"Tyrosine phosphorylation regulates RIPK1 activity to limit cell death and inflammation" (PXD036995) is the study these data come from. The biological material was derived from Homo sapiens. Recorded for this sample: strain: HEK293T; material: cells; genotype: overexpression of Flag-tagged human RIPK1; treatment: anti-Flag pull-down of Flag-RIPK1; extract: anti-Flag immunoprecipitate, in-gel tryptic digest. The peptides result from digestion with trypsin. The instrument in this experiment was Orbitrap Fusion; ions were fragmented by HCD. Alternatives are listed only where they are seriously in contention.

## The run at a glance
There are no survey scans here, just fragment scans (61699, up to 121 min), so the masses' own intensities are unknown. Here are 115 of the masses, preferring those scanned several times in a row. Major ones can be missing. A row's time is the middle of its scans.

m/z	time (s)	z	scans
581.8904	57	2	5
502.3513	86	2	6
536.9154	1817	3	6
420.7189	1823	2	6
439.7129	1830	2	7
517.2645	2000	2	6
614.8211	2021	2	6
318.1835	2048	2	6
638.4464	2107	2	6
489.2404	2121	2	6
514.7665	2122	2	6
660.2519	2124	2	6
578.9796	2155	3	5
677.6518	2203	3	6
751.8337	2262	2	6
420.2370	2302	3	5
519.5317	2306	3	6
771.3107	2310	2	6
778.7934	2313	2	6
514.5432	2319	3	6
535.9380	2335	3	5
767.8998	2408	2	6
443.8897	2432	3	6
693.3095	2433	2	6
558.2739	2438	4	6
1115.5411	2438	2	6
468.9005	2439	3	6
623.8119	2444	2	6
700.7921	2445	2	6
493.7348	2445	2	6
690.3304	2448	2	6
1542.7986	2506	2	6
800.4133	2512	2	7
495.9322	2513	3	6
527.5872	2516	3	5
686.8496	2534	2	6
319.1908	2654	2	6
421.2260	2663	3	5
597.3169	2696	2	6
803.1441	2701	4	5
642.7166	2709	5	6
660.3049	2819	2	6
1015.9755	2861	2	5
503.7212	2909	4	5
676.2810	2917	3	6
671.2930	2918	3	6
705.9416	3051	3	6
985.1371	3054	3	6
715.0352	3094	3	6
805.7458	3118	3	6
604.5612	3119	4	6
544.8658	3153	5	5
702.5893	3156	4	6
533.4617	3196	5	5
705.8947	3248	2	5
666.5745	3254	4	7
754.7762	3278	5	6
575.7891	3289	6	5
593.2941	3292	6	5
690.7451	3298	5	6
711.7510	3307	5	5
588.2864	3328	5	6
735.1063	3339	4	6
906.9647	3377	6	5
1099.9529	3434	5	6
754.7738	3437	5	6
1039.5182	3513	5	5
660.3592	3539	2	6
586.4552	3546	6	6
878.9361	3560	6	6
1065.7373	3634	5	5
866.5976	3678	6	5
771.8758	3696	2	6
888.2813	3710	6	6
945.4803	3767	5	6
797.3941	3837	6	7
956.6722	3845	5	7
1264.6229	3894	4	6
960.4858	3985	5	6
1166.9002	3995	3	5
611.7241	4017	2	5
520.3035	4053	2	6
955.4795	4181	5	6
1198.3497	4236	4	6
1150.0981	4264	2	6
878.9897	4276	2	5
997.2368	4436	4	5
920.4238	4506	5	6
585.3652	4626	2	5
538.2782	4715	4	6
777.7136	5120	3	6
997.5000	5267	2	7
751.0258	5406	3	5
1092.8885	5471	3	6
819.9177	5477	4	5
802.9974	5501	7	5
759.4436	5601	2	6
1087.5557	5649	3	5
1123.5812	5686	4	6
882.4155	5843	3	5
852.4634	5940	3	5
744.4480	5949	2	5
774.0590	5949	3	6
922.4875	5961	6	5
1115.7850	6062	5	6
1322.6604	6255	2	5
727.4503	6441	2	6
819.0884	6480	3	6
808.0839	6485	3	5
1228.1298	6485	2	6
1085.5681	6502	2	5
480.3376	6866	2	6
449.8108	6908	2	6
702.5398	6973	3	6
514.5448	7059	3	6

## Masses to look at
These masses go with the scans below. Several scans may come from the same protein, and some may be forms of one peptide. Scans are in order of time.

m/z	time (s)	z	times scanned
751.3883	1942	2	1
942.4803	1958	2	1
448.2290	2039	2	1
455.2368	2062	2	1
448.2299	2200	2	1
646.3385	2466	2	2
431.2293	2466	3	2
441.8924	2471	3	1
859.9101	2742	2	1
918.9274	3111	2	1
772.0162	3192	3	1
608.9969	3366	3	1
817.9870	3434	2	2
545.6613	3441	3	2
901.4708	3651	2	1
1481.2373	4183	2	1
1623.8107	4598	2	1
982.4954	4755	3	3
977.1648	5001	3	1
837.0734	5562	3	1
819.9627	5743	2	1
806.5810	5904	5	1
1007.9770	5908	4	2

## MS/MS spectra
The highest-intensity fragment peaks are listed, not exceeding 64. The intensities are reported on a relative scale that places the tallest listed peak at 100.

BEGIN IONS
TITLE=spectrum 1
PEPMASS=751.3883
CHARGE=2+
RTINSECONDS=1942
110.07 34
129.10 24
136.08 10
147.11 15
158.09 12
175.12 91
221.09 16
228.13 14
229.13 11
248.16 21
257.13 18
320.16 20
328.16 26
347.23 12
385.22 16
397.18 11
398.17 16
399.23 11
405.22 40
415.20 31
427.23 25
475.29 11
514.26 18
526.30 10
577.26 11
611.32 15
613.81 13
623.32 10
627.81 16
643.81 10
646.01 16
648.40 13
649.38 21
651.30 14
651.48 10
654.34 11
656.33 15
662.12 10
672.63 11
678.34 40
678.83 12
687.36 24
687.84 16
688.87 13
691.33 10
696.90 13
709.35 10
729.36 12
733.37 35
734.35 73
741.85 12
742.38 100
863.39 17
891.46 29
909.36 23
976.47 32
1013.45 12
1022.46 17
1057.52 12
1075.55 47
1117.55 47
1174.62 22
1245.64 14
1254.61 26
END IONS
ID: AGGAAVVITEPEHTK plus a sodium ion in place of a proton (+21.982 Da), site not determined
Posterior probability: 0.90
Fragment assignments: 110.07 [immonium H], 129.10 [y_1-H2O], 147.11 [y_1], 158.09 [a_3], 229.13 [a_4], 248.16 [y_2], 257.13 [b_4], 328.16 [b_5], 385.22 [y_3], 399.23 [a_6], 427.23 [b_6], 514.26 [y_4], 526.30 [b_7], 611.32 [y_5], 623.32 [y_11^2], 627.81 [b_13^2], 678.34 [b_14^2], 687.36 [y_13^2], 742.38 [precursor-H2O^2], 863.39 [y_7], 891.46 [b_10], 976.47 [y_8], 1057.52 [y_9-H2O], 1075.55 [y_9], 1117.55 [b_12], 1174.62 [y_10], 1245.64 [y_11], 1254.61 [b_13]

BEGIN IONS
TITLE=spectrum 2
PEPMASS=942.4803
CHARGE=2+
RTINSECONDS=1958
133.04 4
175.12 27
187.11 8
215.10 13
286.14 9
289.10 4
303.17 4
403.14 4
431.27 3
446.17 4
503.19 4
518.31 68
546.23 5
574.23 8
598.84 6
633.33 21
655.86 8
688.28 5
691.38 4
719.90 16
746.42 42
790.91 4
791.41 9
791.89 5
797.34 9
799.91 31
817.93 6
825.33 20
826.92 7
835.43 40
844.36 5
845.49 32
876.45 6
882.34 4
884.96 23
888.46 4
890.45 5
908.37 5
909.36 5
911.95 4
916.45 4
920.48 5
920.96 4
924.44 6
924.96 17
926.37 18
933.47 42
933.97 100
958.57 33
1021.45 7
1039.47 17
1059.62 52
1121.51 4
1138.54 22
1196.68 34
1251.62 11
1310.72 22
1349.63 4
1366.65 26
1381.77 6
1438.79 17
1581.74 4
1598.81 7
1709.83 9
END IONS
ID: DVAC[+57.0215]GANHTLVLDSQKR
Posterior probability: 0.99
Fragment assignments: 133.04 [immonium C(cam)], 175.12 [y_1], 187.11 [a_2], 215.10 [b_2], 286.14 [b_3], 289.10 [int AC[+57.0215]G], 403.14 [int C[+57.0215]GAN], 431.27 [y_3], 446.17 [b_4], 503.19 [b_5], 518.31 [y_4], 546.23 [a_6], 574.23 [b_6], 598.84 [y_10^2], 633.33 [y_5], 655.86 [y_11^2], 688.28 [b_7], 691.38 [y_12^2], 719.90 [y_13^2], 746.42 [y_6], 790.91 [y_14-H2O^2], 797.34 [a_8], 799.91 [y_14^2], 825.33 [b_8], 826.92 [y_15-NH3^2], 835.43 [y_15^2], 845.49 [y_7], 876.45 [y_16-NH3^2], 884.96 [y_16^2], 908.37 [b_9-H2O], 909.36 [b_9-NH3], 926.37 [b_9], 933.47 [precursor-H2O^2], 933.97 [precursor-NH3^2], 958.57 [y_8], 1021.45 [b_10-H2O], 1039.47 [b_10], 1059.62 [y_9], 1121.51 [b_11-NH3], 1138.54 [b_11], 1196.68 [y_10], 1251.62 [b_12], 1310.72 [y_11], 1349.63 [b_13-NH3], 1366.65 [b_13], 1438.79 [y_13], 1581.74 [b_15], 1598.81 [y_14], 1709.83 [b_16]

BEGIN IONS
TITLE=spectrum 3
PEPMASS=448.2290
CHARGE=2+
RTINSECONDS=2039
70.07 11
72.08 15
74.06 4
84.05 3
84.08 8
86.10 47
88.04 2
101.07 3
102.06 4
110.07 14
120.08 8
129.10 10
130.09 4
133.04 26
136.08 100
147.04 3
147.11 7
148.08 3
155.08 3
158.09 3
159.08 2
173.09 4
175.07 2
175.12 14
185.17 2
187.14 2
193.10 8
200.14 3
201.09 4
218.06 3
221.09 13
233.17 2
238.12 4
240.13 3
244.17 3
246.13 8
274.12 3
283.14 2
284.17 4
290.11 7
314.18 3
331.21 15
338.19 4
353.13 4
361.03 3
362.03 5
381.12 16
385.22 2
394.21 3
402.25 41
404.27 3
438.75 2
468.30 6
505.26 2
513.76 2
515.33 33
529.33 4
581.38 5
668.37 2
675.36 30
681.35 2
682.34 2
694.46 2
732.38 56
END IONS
ID: YGC[+57.0215]LAGVR
Posterior probability: 0.99
Fragment assignments: 72.08 [immonium V], 86.10 [immonium L/I], 133.04 [immonium C(cam)], 136.08 [immonium Y], 158.09 [y_1-NH3], 175.12 [y_1], 193.10 [a_2], 218.06 [int GC[+57.0215]], 221.09 [b_2], 246.13 [int C[+57.0215]L-CO], 274.12 [int C[+57.0215]L], 314.18 [y_3-NH3], 331.21 [y_3], 338.19 [y_6^2], 353.13 [a_3], 381.12 [b_3], 385.22 [y_4-NH3], 402.25 [y_4], 515.33 [y_5], 675.36 [y_6], 732.38 [y_7]

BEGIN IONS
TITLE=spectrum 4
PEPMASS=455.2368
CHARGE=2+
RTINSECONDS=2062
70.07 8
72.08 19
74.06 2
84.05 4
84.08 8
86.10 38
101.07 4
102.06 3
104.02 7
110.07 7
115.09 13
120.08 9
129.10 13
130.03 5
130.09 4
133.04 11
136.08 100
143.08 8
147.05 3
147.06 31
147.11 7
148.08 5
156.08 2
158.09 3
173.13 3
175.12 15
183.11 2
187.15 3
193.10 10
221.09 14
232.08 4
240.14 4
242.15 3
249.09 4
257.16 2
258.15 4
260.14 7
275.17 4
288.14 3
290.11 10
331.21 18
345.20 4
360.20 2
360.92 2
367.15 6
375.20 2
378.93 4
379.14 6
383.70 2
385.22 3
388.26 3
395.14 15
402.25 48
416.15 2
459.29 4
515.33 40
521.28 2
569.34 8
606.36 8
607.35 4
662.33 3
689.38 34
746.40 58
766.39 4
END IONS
Relative to scan 3, the neutral mass is about 14.02 Da heavier. Recurring here: that scan's b_2, y_1, y_3, y_4 and y_5. Moved by the same mass, divided by the ion's charge: scan 3's b_3 to 395.14, y_6 to 689.38, y_6^2 to 345.20, y_7 to 746.40.
ID: YGC[+71.0371]LAGVR
Posterior probability: 0.90
Fragment assignments: 72.08 [immonium V], 86.10 [immonium L/I], 136.08 [immonium Y], 158.09 [y_1-NH3], 175.12 [y_1], 193.10 [a_2], 221.09 [b_2], 232.08 [int GC[+71.0371]], 242.15 [int LAG], 257.16 [y_2-NH3], 260.14 [int C[+71.0371]L-CO], 288.14 [int C[+71.0371]L], 331.21 [y_3], 345.20 [y_6^2], 367.15 [a_3], 385.22 [y_4-NH3], 395.14 [b_3], 402.25 [y_4], 515.33 [y_5], 689.38 [y_6], 746.40 [y_7]

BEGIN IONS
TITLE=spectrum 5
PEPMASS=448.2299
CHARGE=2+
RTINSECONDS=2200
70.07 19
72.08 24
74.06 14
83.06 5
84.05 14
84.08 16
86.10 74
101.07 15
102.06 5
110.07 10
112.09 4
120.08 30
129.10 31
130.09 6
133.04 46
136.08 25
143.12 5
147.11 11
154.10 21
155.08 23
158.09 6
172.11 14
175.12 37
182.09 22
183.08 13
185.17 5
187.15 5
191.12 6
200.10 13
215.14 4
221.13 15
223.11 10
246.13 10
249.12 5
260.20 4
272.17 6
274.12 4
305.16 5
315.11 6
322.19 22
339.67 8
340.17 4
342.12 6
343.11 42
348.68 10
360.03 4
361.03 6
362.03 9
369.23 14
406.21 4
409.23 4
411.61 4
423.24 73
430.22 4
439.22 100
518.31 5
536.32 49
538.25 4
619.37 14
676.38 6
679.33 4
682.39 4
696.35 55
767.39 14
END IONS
ID: QAC[+57.0215]LTFR
Posterior probability: 0.99
Fragment assignments: 74.06 [immonium T], 84.05 [immonium Q-NH3], 86.10 [immonium L/I], 101.07 [a_1], 112.09 [immonium R-NH3], 120.08 [immonium F], 133.04 [immonium C(cam)], 158.09 [y_1-NH3], 172.11 [a_2], 175.12 [y_1], 182.09 [b_2-H2O], 183.08 [b_2-NH3], 187.15 [int LT-CO], 200.10 [b_2], 215.14 [int LT], 221.13 [int TF-CO], 246.13 [int C[+57.0215]L-CO], 249.12 [int TF], 274.12 [int C[+57.0215]L], 305.16 [y_2-NH3], 322.19 [y_2], 339.67 [y_5-H2O^2], 340.17 [y_5-NH3^2], 342.12 [b_3-H2O], 343.11 [b_3-NH3], 348.68 [y_5^2], 406.21 [y_3-NH3], 423.24 [y_3], 439.22 [precursor-H2O^2], 518.31 [y_4-H2O], 536.32 [y_4], 679.33 [y_5-NH3], 696.35 [y_5], 767.39 [y_6]

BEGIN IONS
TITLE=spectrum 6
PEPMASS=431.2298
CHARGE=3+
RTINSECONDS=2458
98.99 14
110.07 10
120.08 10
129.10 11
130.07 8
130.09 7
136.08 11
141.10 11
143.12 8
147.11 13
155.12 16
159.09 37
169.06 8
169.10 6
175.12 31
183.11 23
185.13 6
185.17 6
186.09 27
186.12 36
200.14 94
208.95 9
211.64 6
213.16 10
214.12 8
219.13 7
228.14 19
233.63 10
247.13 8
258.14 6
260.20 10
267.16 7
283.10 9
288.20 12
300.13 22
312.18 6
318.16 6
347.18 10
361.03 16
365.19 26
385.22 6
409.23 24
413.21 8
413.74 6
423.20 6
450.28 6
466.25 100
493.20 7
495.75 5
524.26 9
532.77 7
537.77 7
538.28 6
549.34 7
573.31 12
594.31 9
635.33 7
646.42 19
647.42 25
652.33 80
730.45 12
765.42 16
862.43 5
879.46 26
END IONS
ID: NLGQNLWGPHR
Posterior probability: 0.99
Fragment assignments: 110.07 [immonium H], 159.09 [immonium W], 175.12 [y_1], 186.09 [int GQ], 200.14 [a_2], 228.14 [b_2], 233.63 [y_4^2], 300.13 [int GQN], 312.18 [y_2], 318.16 [y_5-NH3^2], 385.22 [a_4], 409.23 [y_3], 413.21 [b_4], 466.25 [y_4], 495.75 [y_8-NH3^2], 524.26 [y_9-NH3^2], 532.77 [y_9^2], 652.33 [y_5], 765.42 [y_6], 862.43 [y_7-NH3], 879.46 [y_7]

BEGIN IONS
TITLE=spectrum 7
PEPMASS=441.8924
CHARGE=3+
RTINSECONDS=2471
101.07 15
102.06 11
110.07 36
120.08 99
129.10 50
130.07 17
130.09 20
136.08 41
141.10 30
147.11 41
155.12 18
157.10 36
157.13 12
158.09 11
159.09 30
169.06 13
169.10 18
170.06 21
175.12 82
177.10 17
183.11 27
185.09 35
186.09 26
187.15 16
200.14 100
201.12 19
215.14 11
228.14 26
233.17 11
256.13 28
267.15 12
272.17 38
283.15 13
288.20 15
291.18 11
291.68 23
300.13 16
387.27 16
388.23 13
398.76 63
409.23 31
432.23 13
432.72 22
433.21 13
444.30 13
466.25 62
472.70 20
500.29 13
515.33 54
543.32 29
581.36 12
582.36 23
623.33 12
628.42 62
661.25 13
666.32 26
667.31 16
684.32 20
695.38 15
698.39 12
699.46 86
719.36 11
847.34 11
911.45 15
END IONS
Against scan 6, the neutral mass is about 31.99 Da heavier. Recurring here: that scan's b_2, y_1, y_3 and y_4. Shifted by that mass: that scan's y_5 to 684.32, y_7 to 911.45.
ID: NLGQNLW[+31.9898]GPHR
Posterior probability: 0.90
Fragment assignments: 101.07 [immonium Q], 110.07 [immonium H], 158.09 [y_1-NH3], 159.09 [immonium W], 175.12 [y_1], 200.14 [a_2], 228.14 [b_2], 300.13 [int GQN], 409.23 [y_3], 466.25 [y_4], 623.33 [b_6-NH3], 684.32 [y_5], 911.45 [y_7]

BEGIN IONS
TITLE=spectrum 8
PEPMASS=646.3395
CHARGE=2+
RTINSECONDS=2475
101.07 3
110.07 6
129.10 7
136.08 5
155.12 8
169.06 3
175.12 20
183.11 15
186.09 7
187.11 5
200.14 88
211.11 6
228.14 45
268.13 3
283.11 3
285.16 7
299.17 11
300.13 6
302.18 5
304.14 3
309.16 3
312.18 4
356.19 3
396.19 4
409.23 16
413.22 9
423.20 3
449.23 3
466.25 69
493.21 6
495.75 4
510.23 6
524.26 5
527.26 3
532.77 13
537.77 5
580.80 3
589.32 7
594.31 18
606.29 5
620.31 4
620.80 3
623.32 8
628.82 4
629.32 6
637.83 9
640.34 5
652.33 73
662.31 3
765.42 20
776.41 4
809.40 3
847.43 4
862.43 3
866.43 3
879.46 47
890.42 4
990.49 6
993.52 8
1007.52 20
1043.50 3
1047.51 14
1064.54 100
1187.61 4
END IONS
Same neutral mass as scan 6, at another charge and at about the same time. Recurring here: scan 6's y_1, y_2, y_3, y_4, y_5, y_6, y_7 and y_9^2.
ID: NLGQNLWGPHR
Posterior probability: 0.99
Fragment assignments: 101.07 [immonium Q], 110.07 [immonium H], 175.12 [y_1], 186.09 [int GQ], 200.14 [a_2], 211.11 [b_2-NH3], 228.14 [b_2], 268.13 [b_3-NH3], 285.16 [b_3], 299.17 [int LGQ], 300.13 [int GQN], 312.18 [y_2], 356.19 [int QNL], 396.19 [b_4-NH3], 409.23 [y_3], 413.22 [b_4], 449.23 [y_4-NH3], 466.25 [y_4], 495.75 [y_8-NH3^2], 510.23 [b_5-NH3], 524.26 [y_9-NH3^2], 527.26 [b_5], 532.77 [y_9^2], 580.80 [y_10-NH3^2], 589.32 [y_10^2], 623.32 [b_6-NH3], 637.83 [precursor-NH3^2], 640.34 [b_6], 652.33 [y_5], 765.42 [y_6], 809.40 [b_7-NH3], 862.43 [y_7-NH3], 879.46 [y_7], 990.49 [y_8-NH3], 1007.52 [y_8], 1047.51 [y_9-NH3], 1064.54 [y_9]

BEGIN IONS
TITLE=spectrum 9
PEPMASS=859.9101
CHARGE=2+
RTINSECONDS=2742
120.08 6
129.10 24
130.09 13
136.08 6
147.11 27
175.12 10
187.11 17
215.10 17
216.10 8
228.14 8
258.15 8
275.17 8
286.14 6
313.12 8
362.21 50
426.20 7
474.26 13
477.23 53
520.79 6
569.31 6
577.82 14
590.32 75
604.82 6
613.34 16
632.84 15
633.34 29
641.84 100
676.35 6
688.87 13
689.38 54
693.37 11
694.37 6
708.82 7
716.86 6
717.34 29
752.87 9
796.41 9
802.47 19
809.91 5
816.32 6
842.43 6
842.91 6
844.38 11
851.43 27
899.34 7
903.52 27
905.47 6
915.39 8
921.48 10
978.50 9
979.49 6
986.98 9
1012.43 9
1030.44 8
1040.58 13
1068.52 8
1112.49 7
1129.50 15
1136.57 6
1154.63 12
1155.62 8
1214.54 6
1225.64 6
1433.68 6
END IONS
Against scan 2, the neutral mass is about 165.14 Da lighter. Recurring here: that scan's b_2 and b_3. Moved by the same mass, divided by the ion's charge: scan 2's y_14 to 1433.68 (y_13 here), y_14^2 to 717.34 (y_13^2 here), y_15^2 to 752.87 (y_14^2 here).
ID: DVAC[+47.9847]GANHTLVLDSQK
Posterior probability: 0.90
Fragment assignments: 129.10 [y_1-H2O], 130.09 [y_1-NH3], 147.11 [y_1], 187.11 [a_2], 215.10 [b_2], 216.10 [int SQ], 258.15 [a_3], 275.17 [y_2], 286.14 [b_3], 362.21 [y_3], 477.23 [y_4], 520.79 [y_9^2], 569.31 [y_10-NH3^2], 577.82 [y_10^2], 590.32 [y_5], 604.82 [y_11-NH3^2], 613.34 [y_11^2], 632.84 [y_12-H2O^2], 633.34 [y_12-NH3^2], 641.84 [y_12^2], 689.38 [y_6], 708.82 [y_13-NH3^2], 717.34 [y_13^2], 752.87 [y_14^2], 802.47 [y_7], 899.34 [b_9-H2O], 903.52 [y_8], 1012.43 [b_10-H2O], 1030.44 [b_10], 1040.58 [y_9], 1112.49 [b_11-NH3], 1129.50 [b_11], 1154.63 [y_10], 1433.68 [y_13]

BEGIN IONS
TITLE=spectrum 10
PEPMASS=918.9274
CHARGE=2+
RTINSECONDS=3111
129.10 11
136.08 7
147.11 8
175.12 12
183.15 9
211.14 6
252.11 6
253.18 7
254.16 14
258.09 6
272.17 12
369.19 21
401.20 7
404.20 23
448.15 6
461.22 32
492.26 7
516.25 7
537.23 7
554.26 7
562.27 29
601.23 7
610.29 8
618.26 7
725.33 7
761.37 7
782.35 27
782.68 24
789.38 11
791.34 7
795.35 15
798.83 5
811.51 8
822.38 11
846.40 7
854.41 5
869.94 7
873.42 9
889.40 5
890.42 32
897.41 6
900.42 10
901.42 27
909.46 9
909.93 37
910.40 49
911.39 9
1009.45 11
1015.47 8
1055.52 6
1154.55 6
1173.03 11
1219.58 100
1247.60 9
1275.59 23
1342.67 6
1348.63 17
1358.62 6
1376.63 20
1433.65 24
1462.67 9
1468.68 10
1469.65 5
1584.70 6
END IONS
ID: GIGM[+15.9949]NEPLVDC[+57.0215]E[+14.0157]GYPR
Posterior probability: 0.90
Fragment assignments: 136.08 [immonium Y], 175.12 [y_1], 254.16 [y_2-H2O], 272.17 [y_2], 492.26 [y_4], 554.26 [b_6-CH4SO], 601.23 [b_6-NH3], 610.29 [y_10^2], 618.26 [b_6], 795.35 [y_6], 890.42 [y_15^2], 909.46 [b_9-H2O], 909.93 [precursor-H2O^2], 910.40 [precursor-NH3^2], 1009.45 [y_8], 1219.58 [y_10], 1348.63 [y_11], 1462.67 [y_12]

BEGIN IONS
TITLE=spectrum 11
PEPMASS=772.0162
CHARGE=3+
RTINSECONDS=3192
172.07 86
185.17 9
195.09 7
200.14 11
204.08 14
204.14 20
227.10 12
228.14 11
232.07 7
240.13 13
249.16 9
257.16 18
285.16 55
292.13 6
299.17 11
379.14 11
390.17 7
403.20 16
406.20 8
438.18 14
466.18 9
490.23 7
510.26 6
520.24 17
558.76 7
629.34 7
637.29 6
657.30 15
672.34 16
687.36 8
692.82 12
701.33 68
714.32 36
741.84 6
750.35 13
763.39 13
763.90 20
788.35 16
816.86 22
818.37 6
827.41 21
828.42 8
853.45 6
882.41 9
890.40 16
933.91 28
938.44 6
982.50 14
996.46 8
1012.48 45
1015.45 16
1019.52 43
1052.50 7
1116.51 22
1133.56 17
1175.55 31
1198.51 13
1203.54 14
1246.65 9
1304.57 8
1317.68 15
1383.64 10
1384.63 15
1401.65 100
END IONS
ID: GNLYSFGC[+71.0371]PEYGQLGHNSDGK
Posterior probability: 0.90
Fragment assignments: 172.07 [b_2], 195.09 [y_4-NH3^2], 200.14 [int NL-CO], 204.08 [int GC[+71.0371]-CO], 204.14 [y_2], 227.10 [int PE], 228.14 [int NL], 232.07 [int GC[+71.0371]], 257.16 [a_3], 285.16 [b_3], 292.13 [int SFG], 299.17 [int GQL], 379.14 [int FGC[+71.0371]], 390.17 [int PEY], 406.20 [y_4], 466.18 [int SFGC[+71.0371]], 520.24 [y_5], 657.30 [y_6], 692.82 [y_13-NH3^2], 701.33 [y_13^2], 714.32 [y_7], 788.35 [y_14^2], 816.86 [y_15^2], 827.41 [y_8], 890.40 [y_16^2], 933.91 [y_17^2], 938.44 [y_9-NH3], 1012.48 [y_10], 1015.45 [y_18^2], 1175.55 [y_11], 1383.64 [y_13-H2O], 1384.63 [y_13-NH3], 1401.65 [y_13]

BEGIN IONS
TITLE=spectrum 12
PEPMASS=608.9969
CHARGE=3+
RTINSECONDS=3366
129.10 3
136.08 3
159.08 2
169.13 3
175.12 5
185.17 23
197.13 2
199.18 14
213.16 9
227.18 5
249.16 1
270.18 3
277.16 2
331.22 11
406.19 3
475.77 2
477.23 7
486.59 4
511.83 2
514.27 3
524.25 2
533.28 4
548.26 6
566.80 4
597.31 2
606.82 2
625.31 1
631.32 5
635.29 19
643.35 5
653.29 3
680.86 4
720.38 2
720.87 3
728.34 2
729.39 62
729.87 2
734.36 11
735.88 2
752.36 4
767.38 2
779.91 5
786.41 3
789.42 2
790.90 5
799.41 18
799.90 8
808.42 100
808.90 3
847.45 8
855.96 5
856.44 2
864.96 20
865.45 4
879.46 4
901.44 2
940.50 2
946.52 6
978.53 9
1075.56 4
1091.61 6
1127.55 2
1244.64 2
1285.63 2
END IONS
ID: LIEGLSHEVIVSAAC[+71.0371]GR
Posterior probability: 0.75
Fragment assignments: 175.12 [y_1], 199.18 [a_2], 227.18 [b_2], 406.19 [y_3], 477.23 [y_4], 548.26 [y_5], 606.82 [y_11^2], 635.29 [y_6], 734.36 [y_7], 790.90 [y_15-H2O^2], 799.90 [y_15^2], 847.45 [y_8], 856.44 [y_16^2], 879.46 [b_8], 946.52 [y_9], 978.53 [b_9], 1075.56 [y_10], 1091.61 [b_10]

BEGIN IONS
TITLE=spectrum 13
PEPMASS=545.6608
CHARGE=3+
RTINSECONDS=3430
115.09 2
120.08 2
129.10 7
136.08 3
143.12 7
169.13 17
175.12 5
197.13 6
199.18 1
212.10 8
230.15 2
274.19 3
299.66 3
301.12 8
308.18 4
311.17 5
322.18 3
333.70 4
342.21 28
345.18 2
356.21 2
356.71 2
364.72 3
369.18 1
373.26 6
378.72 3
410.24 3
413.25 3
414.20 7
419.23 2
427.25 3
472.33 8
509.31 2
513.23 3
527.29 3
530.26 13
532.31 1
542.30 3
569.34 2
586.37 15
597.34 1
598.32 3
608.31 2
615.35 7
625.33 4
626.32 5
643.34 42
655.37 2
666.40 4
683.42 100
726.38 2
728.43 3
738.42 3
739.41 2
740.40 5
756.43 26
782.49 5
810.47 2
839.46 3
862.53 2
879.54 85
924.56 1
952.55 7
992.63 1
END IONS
ID: TKDGQILPVPNVVVR
Posterior probability: 0.99
Fragment assignments: 169.13 [int PV-CO], 175.12 [y_1], 197.13 [int PV], 212.10 [int PN], 230.15 [b_2], 274.19 [y_2], 301.12 [int DGQ], 311.17 [int VPN], 322.18 [b_6^2], 333.70 [y_6-NH3^2], 342.21 [y_6^2], 345.18 [b_3], 373.26 [y_3], 378.72 [b_7^2], 410.24 [int VPNV], 414.20 [int DGQI], 427.25 [b_8^2], 472.33 [y_4], 509.31 [int PNVVV], 513.23 [b_5-NH3], 530.26 [b_5], 569.34 [y_5-NH3], 586.37 [y_5], 615.35 [a_6], 625.33 [b_6-H2O], 626.32 [b_6-NH3], 643.34 [b_6], 666.40 [y_6-NH3], 683.42 [y_6], 728.43 [a_7], 738.42 [b_7-H2O], 739.41 [b_7-NH3], 756.43 [b_7], 782.49 [y_7], 879.54 [y_8], 924.56 [a_9], 952.55 [b_9], 992.63 [y_9]

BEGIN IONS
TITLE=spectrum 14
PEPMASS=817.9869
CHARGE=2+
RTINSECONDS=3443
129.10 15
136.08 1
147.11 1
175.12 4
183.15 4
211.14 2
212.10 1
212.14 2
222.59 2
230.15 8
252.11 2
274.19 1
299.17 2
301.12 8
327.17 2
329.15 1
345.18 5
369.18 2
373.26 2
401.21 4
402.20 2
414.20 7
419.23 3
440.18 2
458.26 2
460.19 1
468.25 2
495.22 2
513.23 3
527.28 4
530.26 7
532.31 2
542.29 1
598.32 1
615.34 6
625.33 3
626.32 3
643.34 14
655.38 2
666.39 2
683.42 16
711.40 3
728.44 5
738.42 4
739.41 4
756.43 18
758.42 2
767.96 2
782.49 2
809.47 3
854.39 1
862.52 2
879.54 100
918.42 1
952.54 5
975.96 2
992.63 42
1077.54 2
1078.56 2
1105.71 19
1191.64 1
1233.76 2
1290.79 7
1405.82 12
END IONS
Same neutral mass as scan 13, in a different charge state and at about the same time. The peaks in common include that scan's b_9, y_1, y_2, y_3, y_6, y_7, y_8 and y_9.
ID: TKDGQILPVPNVVVR
Posterior probability: 0.99
Fragment assignments: 175.12 [y_1], 183.15 [int LP-CO], 211.14 [int LP], 212.10 [int PN], 212.14 [b_2-H2O], 230.15 [b_2], 274.19 [y_2], 299.17 [int GQI], 301.12 [int DGQ], 327.17 [b_3-H2O], 345.18 [b_3], 373.26 [y_3], 402.20 [b_4], 414.20 [int DGQI], 513.23 [b_5-NH3], 530.26 [b_5], 615.34 [a_6], 625.33 [b_6-H2O], 626.32 [b_6-NH3], 643.34 [b_6], 666.39 [y_6-NH3], 683.42 [y_6], 728.44 [a_7], 738.42 [b_7-H2O], 756.43 [b_7], 782.49 [y_7], 809.47 [precursor-NH3^2], 862.52 [y_8-NH3], 879.54 [y_8], 952.54 [b_9], 992.63 [y_9], 1105.71 [y_10], 1233.76 [y_11], 1290.79 [y_12], 1405.82 [y_13]

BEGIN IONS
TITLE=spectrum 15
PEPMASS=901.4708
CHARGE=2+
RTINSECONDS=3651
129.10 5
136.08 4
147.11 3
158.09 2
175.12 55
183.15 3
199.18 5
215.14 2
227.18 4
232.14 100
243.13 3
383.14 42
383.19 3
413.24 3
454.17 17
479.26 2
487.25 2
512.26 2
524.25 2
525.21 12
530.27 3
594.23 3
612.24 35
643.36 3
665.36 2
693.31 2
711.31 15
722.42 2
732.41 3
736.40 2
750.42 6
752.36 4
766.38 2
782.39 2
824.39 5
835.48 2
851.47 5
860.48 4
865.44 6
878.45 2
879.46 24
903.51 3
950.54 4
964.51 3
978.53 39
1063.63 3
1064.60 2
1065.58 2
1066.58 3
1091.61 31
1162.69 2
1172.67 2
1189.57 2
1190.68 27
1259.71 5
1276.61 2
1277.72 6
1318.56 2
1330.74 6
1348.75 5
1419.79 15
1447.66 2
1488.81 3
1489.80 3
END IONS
ID: LIEGLSHEVIVSAAC[+47.9847]GR
Posterior probability: 0.90
Fragment assignments: 158.09 [y_1-NH3], 175.12 [y_1], 199.18 [a_2], 215.14 [int IE-CO], 227.18 [b_2], 232.14 [y_2], 243.13 [int IE], 383.14 [y_3], 413.24 [b_4], 454.17 [y_4], 479.26 [int HEVI], 525.21 [y_5], 612.24 [y_6], 693.31 [y_7-H2O], 711.31 [y_7], 722.42 [a_7], 732.41 [b_7-H2O], 750.42 [b_7], 824.39 [y_8], 851.47 [a_8], 879.46 [b_8], 978.53 [b_9], 1091.61 [b_10], 1162.69 [a_11], 1172.67 [b_11-H2O], 1189.57 [y_11], 1190.68 [b_11], 1259.71 [b_12-H2O], 1276.61 [y_12], 1277.72 [b_12], 1330.74 [b_13-H2O], 1348.75 [b_13], 1419.79 [b_14]

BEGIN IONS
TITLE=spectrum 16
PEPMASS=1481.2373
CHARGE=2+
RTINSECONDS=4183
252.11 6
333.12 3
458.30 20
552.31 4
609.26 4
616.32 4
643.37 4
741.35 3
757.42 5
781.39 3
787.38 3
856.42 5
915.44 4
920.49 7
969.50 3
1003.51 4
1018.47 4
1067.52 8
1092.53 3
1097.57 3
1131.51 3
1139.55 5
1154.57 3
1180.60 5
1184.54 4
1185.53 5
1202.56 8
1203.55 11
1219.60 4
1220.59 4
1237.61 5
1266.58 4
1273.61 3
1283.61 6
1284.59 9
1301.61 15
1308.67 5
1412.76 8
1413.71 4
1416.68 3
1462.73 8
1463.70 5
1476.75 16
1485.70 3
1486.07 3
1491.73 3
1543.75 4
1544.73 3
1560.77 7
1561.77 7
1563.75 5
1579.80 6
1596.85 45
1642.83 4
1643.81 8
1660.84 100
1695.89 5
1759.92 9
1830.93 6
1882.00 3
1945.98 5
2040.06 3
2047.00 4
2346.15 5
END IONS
ID: M[+15.9949]GQLGLGNQTDAVPSPAQIM[+15.9949]YNGQPITK
Posterior probability: 0.99
Fragment assignments: 333.12 [b_3], 458.30 [y_4], 552.31 [b_6-CH4SO], 616.32 [b_6], 643.37 [y_6], 757.42 [y_7], 787.38 [b_8], 915.44 [b_9], 920.49 [y_8], 1067.52 [y_9], 1131.51 [b_11], 1180.60 [y_10], 1184.54 [b_12-H2O], 1185.53 [b_12-NH3], 1202.56 [b_12], 1203.55 [b_12 isotope], 1237.61 [b_13-CH4SO], 1283.61 [b_13-H2O], 1284.59 [b_13-NH3], 1301.61 [b_13], 1308.67 [y_11], 1412.76 [y_13-CH4SO], 1476.75 [y_13], 1485.70 [b_15], 1596.85 [y_15-CH4SO], 1642.83 [y_15-H2O], 1643.81 [y_15-NH3], 1660.84 [y_15], 1759.92 [y_16], 1830.93 [y_17], 1945.98 [y_18], 2047.00 [y_19], 2346.15 [y_22]

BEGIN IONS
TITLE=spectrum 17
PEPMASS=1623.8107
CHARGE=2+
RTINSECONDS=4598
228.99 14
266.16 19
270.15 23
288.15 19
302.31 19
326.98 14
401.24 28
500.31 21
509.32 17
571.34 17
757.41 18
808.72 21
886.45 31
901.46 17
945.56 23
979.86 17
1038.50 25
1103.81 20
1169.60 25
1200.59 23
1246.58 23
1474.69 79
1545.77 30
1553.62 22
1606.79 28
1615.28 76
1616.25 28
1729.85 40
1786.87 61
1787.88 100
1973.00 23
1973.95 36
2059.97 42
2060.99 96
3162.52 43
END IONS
ID: SSIIVAADESTISWGPSPTFGELGYGDHKPK
Posterior probability: 0.90
Fragment assignments: 270.15 [b_3-H2O], 288.15 [b_3], 401.24 [b_4], 500.31 [b_5], 509.32 [y_4], 571.34 [b_6], 757.41 [b_8], 886.45 [b_9], 901.46 [y_8], 1169.60 [b_12-H2O], 1200.59 [y_11], 1545.77 [y_14], 1615.28 [precursor-NH3^2], 1729.85 [y_16], 1786.87 [y_17], 1787.88 [y_17 isotope], 2059.97 [y_19], 2060.99 [y_19 isotope]

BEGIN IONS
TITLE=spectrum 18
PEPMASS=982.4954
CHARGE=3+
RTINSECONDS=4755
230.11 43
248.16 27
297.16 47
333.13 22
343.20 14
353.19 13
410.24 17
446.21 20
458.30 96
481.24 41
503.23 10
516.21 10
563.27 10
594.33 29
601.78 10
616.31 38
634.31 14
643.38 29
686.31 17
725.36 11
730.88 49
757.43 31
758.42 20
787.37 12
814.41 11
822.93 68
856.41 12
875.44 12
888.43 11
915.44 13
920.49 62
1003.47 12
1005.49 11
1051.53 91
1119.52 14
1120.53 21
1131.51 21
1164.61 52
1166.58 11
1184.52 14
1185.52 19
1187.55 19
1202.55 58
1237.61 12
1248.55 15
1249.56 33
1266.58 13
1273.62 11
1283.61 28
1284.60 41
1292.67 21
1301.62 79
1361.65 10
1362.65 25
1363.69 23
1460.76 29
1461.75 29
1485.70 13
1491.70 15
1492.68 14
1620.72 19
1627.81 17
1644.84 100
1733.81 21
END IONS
Relative to scan 16, this peptide measures about 16.00 Da lighter. Shared peaks include scan 16's b_9, b_11, b_12, b_13, b_15, y_4, y_6 and y_8. Shifted by that mass: scan 16's y_9 to 1051.53, y_10 to 1164.61, y_11 to 1292.67, y_13 to 1460.76, y_15 to 1644.84.
ID: M[+15.9949]GQLGLGNQTDAVPSPAQIMYNGQPITK
Posterior probability: 0.99
Fragment assignments: 248.16 [y_2], 297.16 [int PAQ], 333.13 [b_3], 353.19 [int PSPA], 410.24 [int PAQI], 446.21 [b_4], 458.30 [y_4], 481.24 [int PSPAQ], 503.23 [b_5], 594.33 [int PSPAQI], 616.31 [b_6], 643.38 [y_6], 730.88 [y_13^2], 814.41 [y_15-NH3^2], 822.93 [y_15^2], 915.44 [b_9], 920.49 [y_8], 1051.53 [y_9], 1131.51 [b_11], 1164.61 [y_10], 1185.52 [b_12-NH3], 1202.55 [b_12], 1237.61 [b_13-CH4SO], 1273.62 [a_13], 1283.61 [b_13-H2O], 1284.60 [b_13-NH3], 1292.67 [y_11], 1301.62 [b_13], 1460.76 [y_13], 1461.75 [y_13 isotope], 1485.70 [b_15], 1627.81 [y_15-NH3], 1644.84 [y_15]
Probable co-eluting peptide: TQLEELEDELQATEDAK, 2+, precursor 981.47. Ions: 230.11 [b_2], 343.20 [b_3], 563.27 [y_5], 634.31 [y_6], 1119.52 [y_10], 1361.65 [y_12]

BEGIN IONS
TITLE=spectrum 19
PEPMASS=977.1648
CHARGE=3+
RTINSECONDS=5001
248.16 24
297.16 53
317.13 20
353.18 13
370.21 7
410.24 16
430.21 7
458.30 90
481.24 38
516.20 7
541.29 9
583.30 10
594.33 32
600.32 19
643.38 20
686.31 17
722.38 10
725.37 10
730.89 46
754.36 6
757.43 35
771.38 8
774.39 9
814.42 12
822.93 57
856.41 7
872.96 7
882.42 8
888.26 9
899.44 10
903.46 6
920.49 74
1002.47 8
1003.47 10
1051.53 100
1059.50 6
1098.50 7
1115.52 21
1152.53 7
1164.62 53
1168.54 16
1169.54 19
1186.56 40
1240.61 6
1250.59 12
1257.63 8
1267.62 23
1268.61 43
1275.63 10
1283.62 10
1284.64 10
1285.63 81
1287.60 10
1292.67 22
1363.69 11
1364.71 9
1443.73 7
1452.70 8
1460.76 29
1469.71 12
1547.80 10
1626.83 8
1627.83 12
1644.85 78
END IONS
Compared with scan 18, this peptide measures about 15.99 Da lighter. The peaks in common include that scan's y_8, y_9, y_10, y_11, y_13, y_13^2, y_15 and y_15^2. Moved by the same mass: that scan's b_3 to 317.13, b_4 to 430.21, b_6 to 600.32, b_9 to 899.44, b_11 to 1115.52.
ID: MGQLGLGNQTDAVPSPAQIMYNGQPITK
Posterior probability: 0.99
Fragment assignments: 248.16 [y_2], 297.16 [int PAQ], 317.13 [b_3], 353.18 [int PSPA], 370.21 [y_7-H2O^2], 410.24 [int PAQI], 430.21 [b_4], 458.30 [y_4], 481.24 [int PSPAQ], 583.30 [b_6-NH3], 594.33 [int PSPAQI], 600.32 [b_6], 643.38 [y_6], 722.38 [y_13-NH3^2], 730.89 [y_13^2], 754.36 [b_8-NH3], 757.43 [y_7], 771.38 [b_8], 814.42 [y_15-NH3^2], 822.93 [y_15^2], 882.42 [b_9-NH3], 899.44 [b_9], 903.46 [y_8-NH3], 920.49 [y_8], 1051.53 [y_9], 1115.52 [b_11], 1164.62 [y_10], 1168.54 [b_12-H2O], 1169.54 [b_12-NH3], 1186.56 [b_12], 1257.63 [a_13], 1267.62 [b_13-H2O], 1268.61 [b_13-NH3], 1285.63 [b_13], 1292.67 [y_11], 1443.73 [y_13-NH3], 1460.76 [y_13], 1469.71 [b_15], 1547.80 [y_14], 1626.83 [y_15-H2O], 1627.83 [y_15-NH3], 1644.85 [y_15]

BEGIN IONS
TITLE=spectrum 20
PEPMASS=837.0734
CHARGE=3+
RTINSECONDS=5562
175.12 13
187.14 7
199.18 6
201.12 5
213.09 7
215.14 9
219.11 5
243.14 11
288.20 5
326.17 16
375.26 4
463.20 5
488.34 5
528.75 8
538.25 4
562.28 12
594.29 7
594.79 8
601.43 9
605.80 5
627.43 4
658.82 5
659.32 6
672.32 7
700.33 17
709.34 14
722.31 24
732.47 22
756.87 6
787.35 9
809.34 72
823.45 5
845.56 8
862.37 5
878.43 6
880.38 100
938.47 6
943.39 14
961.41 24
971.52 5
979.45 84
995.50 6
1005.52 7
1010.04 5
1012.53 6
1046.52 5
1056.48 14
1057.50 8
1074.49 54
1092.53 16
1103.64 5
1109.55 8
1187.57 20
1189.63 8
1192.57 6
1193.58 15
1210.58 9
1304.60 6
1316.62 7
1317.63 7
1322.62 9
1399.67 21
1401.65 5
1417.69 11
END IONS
ID: KAEDDIDSSILETLVASC[+57.0215]C[+57.0215]NLR
Posterior probability: 0.99
Fragment assignments: 175.12 [y_1], 187.14 [int TL-CO], 201.12 [int SI], 215.14 [int TL], 243.14 [int LE], 288.20 [y_2], 528.75 [b_10-H2O^2], 538.25 [y_9-NH3^2], 562.28 [y_4], 594.29 [b_11^2], 594.79 [b_11^2 isotope], 658.82 [b_12^2], 659.32 [b_12^2 isotope], 672.32 [b_6], 700.33 [b_13-H2O^2], 709.34 [b_13^2], 722.31 [y_5], 756.87 [b_14-H2O^2], 787.35 [b_7], 809.34 [y_6], 862.37 [y_7-H2O], 880.38 [y_7], 943.39 [b_9-H2O], 961.41 [b_9], 979.45 [y_8], 1056.48 [b_10-H2O], 1074.49 [b_10], 1092.53 [y_9], 1187.57 [b_11], 1193.58 [y_10], 1304.60 [y_11-H2O], 1316.62 [b_12], 1317.63 [b_12 isotope], 1322.62 [y_11], 1399.67 [b_13-H2O], 1417.69 [b_13]

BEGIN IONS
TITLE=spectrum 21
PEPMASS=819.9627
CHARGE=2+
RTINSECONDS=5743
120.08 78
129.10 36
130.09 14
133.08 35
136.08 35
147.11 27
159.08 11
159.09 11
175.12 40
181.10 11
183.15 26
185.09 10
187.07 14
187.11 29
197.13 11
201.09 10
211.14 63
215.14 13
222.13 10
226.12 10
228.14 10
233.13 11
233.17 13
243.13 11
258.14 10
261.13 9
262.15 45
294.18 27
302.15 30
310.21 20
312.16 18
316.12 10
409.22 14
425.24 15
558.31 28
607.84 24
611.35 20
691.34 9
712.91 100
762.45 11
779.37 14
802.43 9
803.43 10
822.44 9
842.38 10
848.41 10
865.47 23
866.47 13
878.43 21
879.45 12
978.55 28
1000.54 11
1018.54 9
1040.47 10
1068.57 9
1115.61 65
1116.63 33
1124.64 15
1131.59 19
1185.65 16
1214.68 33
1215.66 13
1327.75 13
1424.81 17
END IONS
ID: DVPLVHLDEITLFK
Posterior probability: 0.99
Fragment assignments: 120.08 [immonium F], 129.10 [y_1-H2O], 130.09 [y_1-NH3], 147.11 [y_1], 183.15 [int PL-CO], 187.11 [a_2], 197.13 [int VP], 211.14 [int PL], 215.14 [int IT], 243.13 [int EI], 294.18 [y_2], 310.21 [int VPL], 312.16 [b_3], 425.24 [b_4], 558.31 [y_9^2], 607.84 [y_10^2], 712.91 [y_12^2], 762.45 [y_13^2], 865.47 [y_7], 978.55 [y_8], 1115.61 [y_9], 1131.59 [b_10], 1214.68 [y_10], 1327.75 [y_11], 1424.81 [y_12]

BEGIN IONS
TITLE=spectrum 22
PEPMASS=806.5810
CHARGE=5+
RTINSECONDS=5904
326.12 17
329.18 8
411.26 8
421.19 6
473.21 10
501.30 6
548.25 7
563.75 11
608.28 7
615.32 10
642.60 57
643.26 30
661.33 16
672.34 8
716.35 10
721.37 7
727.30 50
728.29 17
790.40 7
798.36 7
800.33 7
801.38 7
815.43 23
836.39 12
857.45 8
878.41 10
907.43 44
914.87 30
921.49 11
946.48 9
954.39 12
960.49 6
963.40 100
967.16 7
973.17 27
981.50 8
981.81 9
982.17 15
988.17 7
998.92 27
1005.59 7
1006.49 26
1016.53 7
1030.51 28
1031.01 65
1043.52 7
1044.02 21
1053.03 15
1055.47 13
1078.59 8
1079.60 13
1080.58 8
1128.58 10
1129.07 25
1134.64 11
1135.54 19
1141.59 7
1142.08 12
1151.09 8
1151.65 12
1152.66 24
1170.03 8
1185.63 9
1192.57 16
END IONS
ID: DNLHQIDAVEGPAAFLDILAPPYDPDDGRDC[+57.0215]HYYR
Posterior probability: 0.90
Fragment assignments: 473.21 [int PPYD], 563.75 [y_8^2], 608.28 [b_5], 642.60 [y_15^3], 716.35 [b_14^2], 721.37 [b_6], 727.30 [y_11^2], 836.39 [b_7], 907.43 [b_8], 914.87 [y_14^2], 954.39 [y_15-H2O^2], 960.49 [b_18^2], 963.40 [y_15^2], 998.92 [y_16^2], 1006.49 [b_9], 1044.02 [b_20-NH3^2], 1055.47 [y_17^2], 1135.54 [b_10], 1192.57 [b_11]

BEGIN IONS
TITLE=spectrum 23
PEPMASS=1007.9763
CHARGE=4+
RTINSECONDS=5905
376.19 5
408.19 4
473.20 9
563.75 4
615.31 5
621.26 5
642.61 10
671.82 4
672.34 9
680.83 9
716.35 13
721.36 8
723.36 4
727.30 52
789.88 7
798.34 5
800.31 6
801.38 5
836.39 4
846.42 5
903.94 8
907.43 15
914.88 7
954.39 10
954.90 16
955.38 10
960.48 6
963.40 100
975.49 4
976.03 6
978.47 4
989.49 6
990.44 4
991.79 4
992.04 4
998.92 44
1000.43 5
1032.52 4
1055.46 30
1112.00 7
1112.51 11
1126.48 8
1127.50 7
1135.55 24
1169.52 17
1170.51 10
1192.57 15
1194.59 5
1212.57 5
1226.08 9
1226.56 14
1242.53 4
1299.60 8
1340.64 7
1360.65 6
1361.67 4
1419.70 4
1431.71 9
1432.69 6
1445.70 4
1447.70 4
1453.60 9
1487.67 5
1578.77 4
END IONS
The same neutral mass as scan 22, in a different charge state and at about the same time. Shared peaks include that scan's b_18^2, y_8^2, y_11^2, y_14^2, y_15^2, y_15^3, y_16^2 and y_17^2.
ID: DNLHQIDAVEGPAAFLDILAPPYDPDDGRDC[+57.0215]HYYR
Posterior probability: 0.99
Fragment assignments: 376.19 [int FLD], 473.20 [int PPYD], 563.75 [y_8^2], 621.26 [y_9^2], 642.61 [y_15^3], 671.82 [b_13-H2O^2], 680.83 [b_13^2], 716.35 [b_14^2], 721.36 [b_6], 727.30 [y_11^2], 789.88 [b_15^2], 798.34 [y_5], 836.39 [b_7], 846.42 [b_16^2], 903.94 [b_17^2], 907.43 [b_8], 914.88 [y_14^2], 954.39 [y_15-H2O^2], 954.90 [y_15-NH3^2], 960.48 [b_18^2], 963.40 [y_15^2], 998.92 [y_16^2], 1055.46 [y_17^2], 1112.00 [y_18^2], 1126.48 [y_8], 1135.55 [b_10], 1169.52 [y_19^2], 1192.57 [b_11], 1226.08 [y_20^2], 1299.60 [y_21^2], 1360.65 [b_13], 1431.71 [b_14], 1453.60 [y_11], 1578.77 [b_15]

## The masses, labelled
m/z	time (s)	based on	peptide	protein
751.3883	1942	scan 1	AGGAAVVITEPEHTK with a sodium ion in place of a proton (+21.982 Da); the site is not settled	RCC2
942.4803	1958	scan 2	DVAC[+57.0215]GANHTLVLDSQKR	RCC2
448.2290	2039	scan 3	YGC[+57.0215]LAGVR	RCC2
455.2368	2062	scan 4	YGC[+71.0371]LAGVR	RCC2
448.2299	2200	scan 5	QAC[+57.0215]LTFR	ADO
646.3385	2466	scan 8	NLGQNLWGPHR	RCC2
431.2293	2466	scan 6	NLGQNLWGPHR	RCC2
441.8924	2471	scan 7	NLGQNLW[+31.9898]GPHR	RCC2
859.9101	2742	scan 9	DVAC[+47.9847]GANHTLVLDSQK	RCC2
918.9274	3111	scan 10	GIGM[+15.9949]NEPLVDC[+57.0215]E[+14.0157]GYPR	PSMD9
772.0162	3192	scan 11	GNLYSFGC[+71.0371]PEYGQLGHNSDGK	RCC2
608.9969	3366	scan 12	LIEGLSHEVIVSAAC[+71.0371]GR (uncertain)	RCC2, if the peptide is right
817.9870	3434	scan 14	TKDGQILPVPNVVVR	RCC2
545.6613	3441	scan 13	TKDGQILPVPNVVVR	RCC2
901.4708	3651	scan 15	LIEGLSHEVIVSAAC[+47.9847]GR	RCC2
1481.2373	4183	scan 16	M[+15.9949]GQLGLGNQTDAVPSPAQIM[+15.9949]YNGQPITK	RCC2
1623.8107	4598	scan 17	SSIIVAADESTISWGPSPTFGELGYGDHKPK	RCC2
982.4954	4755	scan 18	M[+15.9949]GQLGLGNQTDAVPSPAQIMYNGQPITK	RCC2
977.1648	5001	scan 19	MGQLGLGNQTDAVPSPAQIMYNGQPITK	RCC2
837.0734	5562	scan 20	KAEDDIDSSILETLVASC[+57.0215]C[+57.0215]NLR	FBXL18
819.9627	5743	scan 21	DVPLVHLDEITLFK	FBXL18
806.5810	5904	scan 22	DNLHQIDAVEGPAAFLDILAPPYDPDDGRDC[+57.0215]HYYR	ADO
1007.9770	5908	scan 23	DNLHQIDAVEGPAAFLDILAPPYDPDDGRDC[+57.0215]HYYR	ADO

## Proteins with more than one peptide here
- Scans 1, 2, 3, 4, 6, 7, 8, 9, 11, 13, 14, 15, 16, 17, 18 and 19: 10 peptides of Protein RCC2 (RCC2, Q9P258). These scans cover residues 78-92, 131-149, 195-211, 231-258, 273-293, 319-350 and 440-470 of its 522 residues. Scan 12 may belong here too.
- Scans 5, 22 and 23: 2 peptides of 2-aminoethanethiol dioxygenase (ADO, Q96SZ5). These scans cover residues 16-22 and 190-224 of its 270 residues.
- Scans 20 and 21: 2 peptides of F-box/LRR-repeat protein 18 (FBXL18, Q96ME1). These scans cover residues 365-386 and 693-706 of its 718 residues.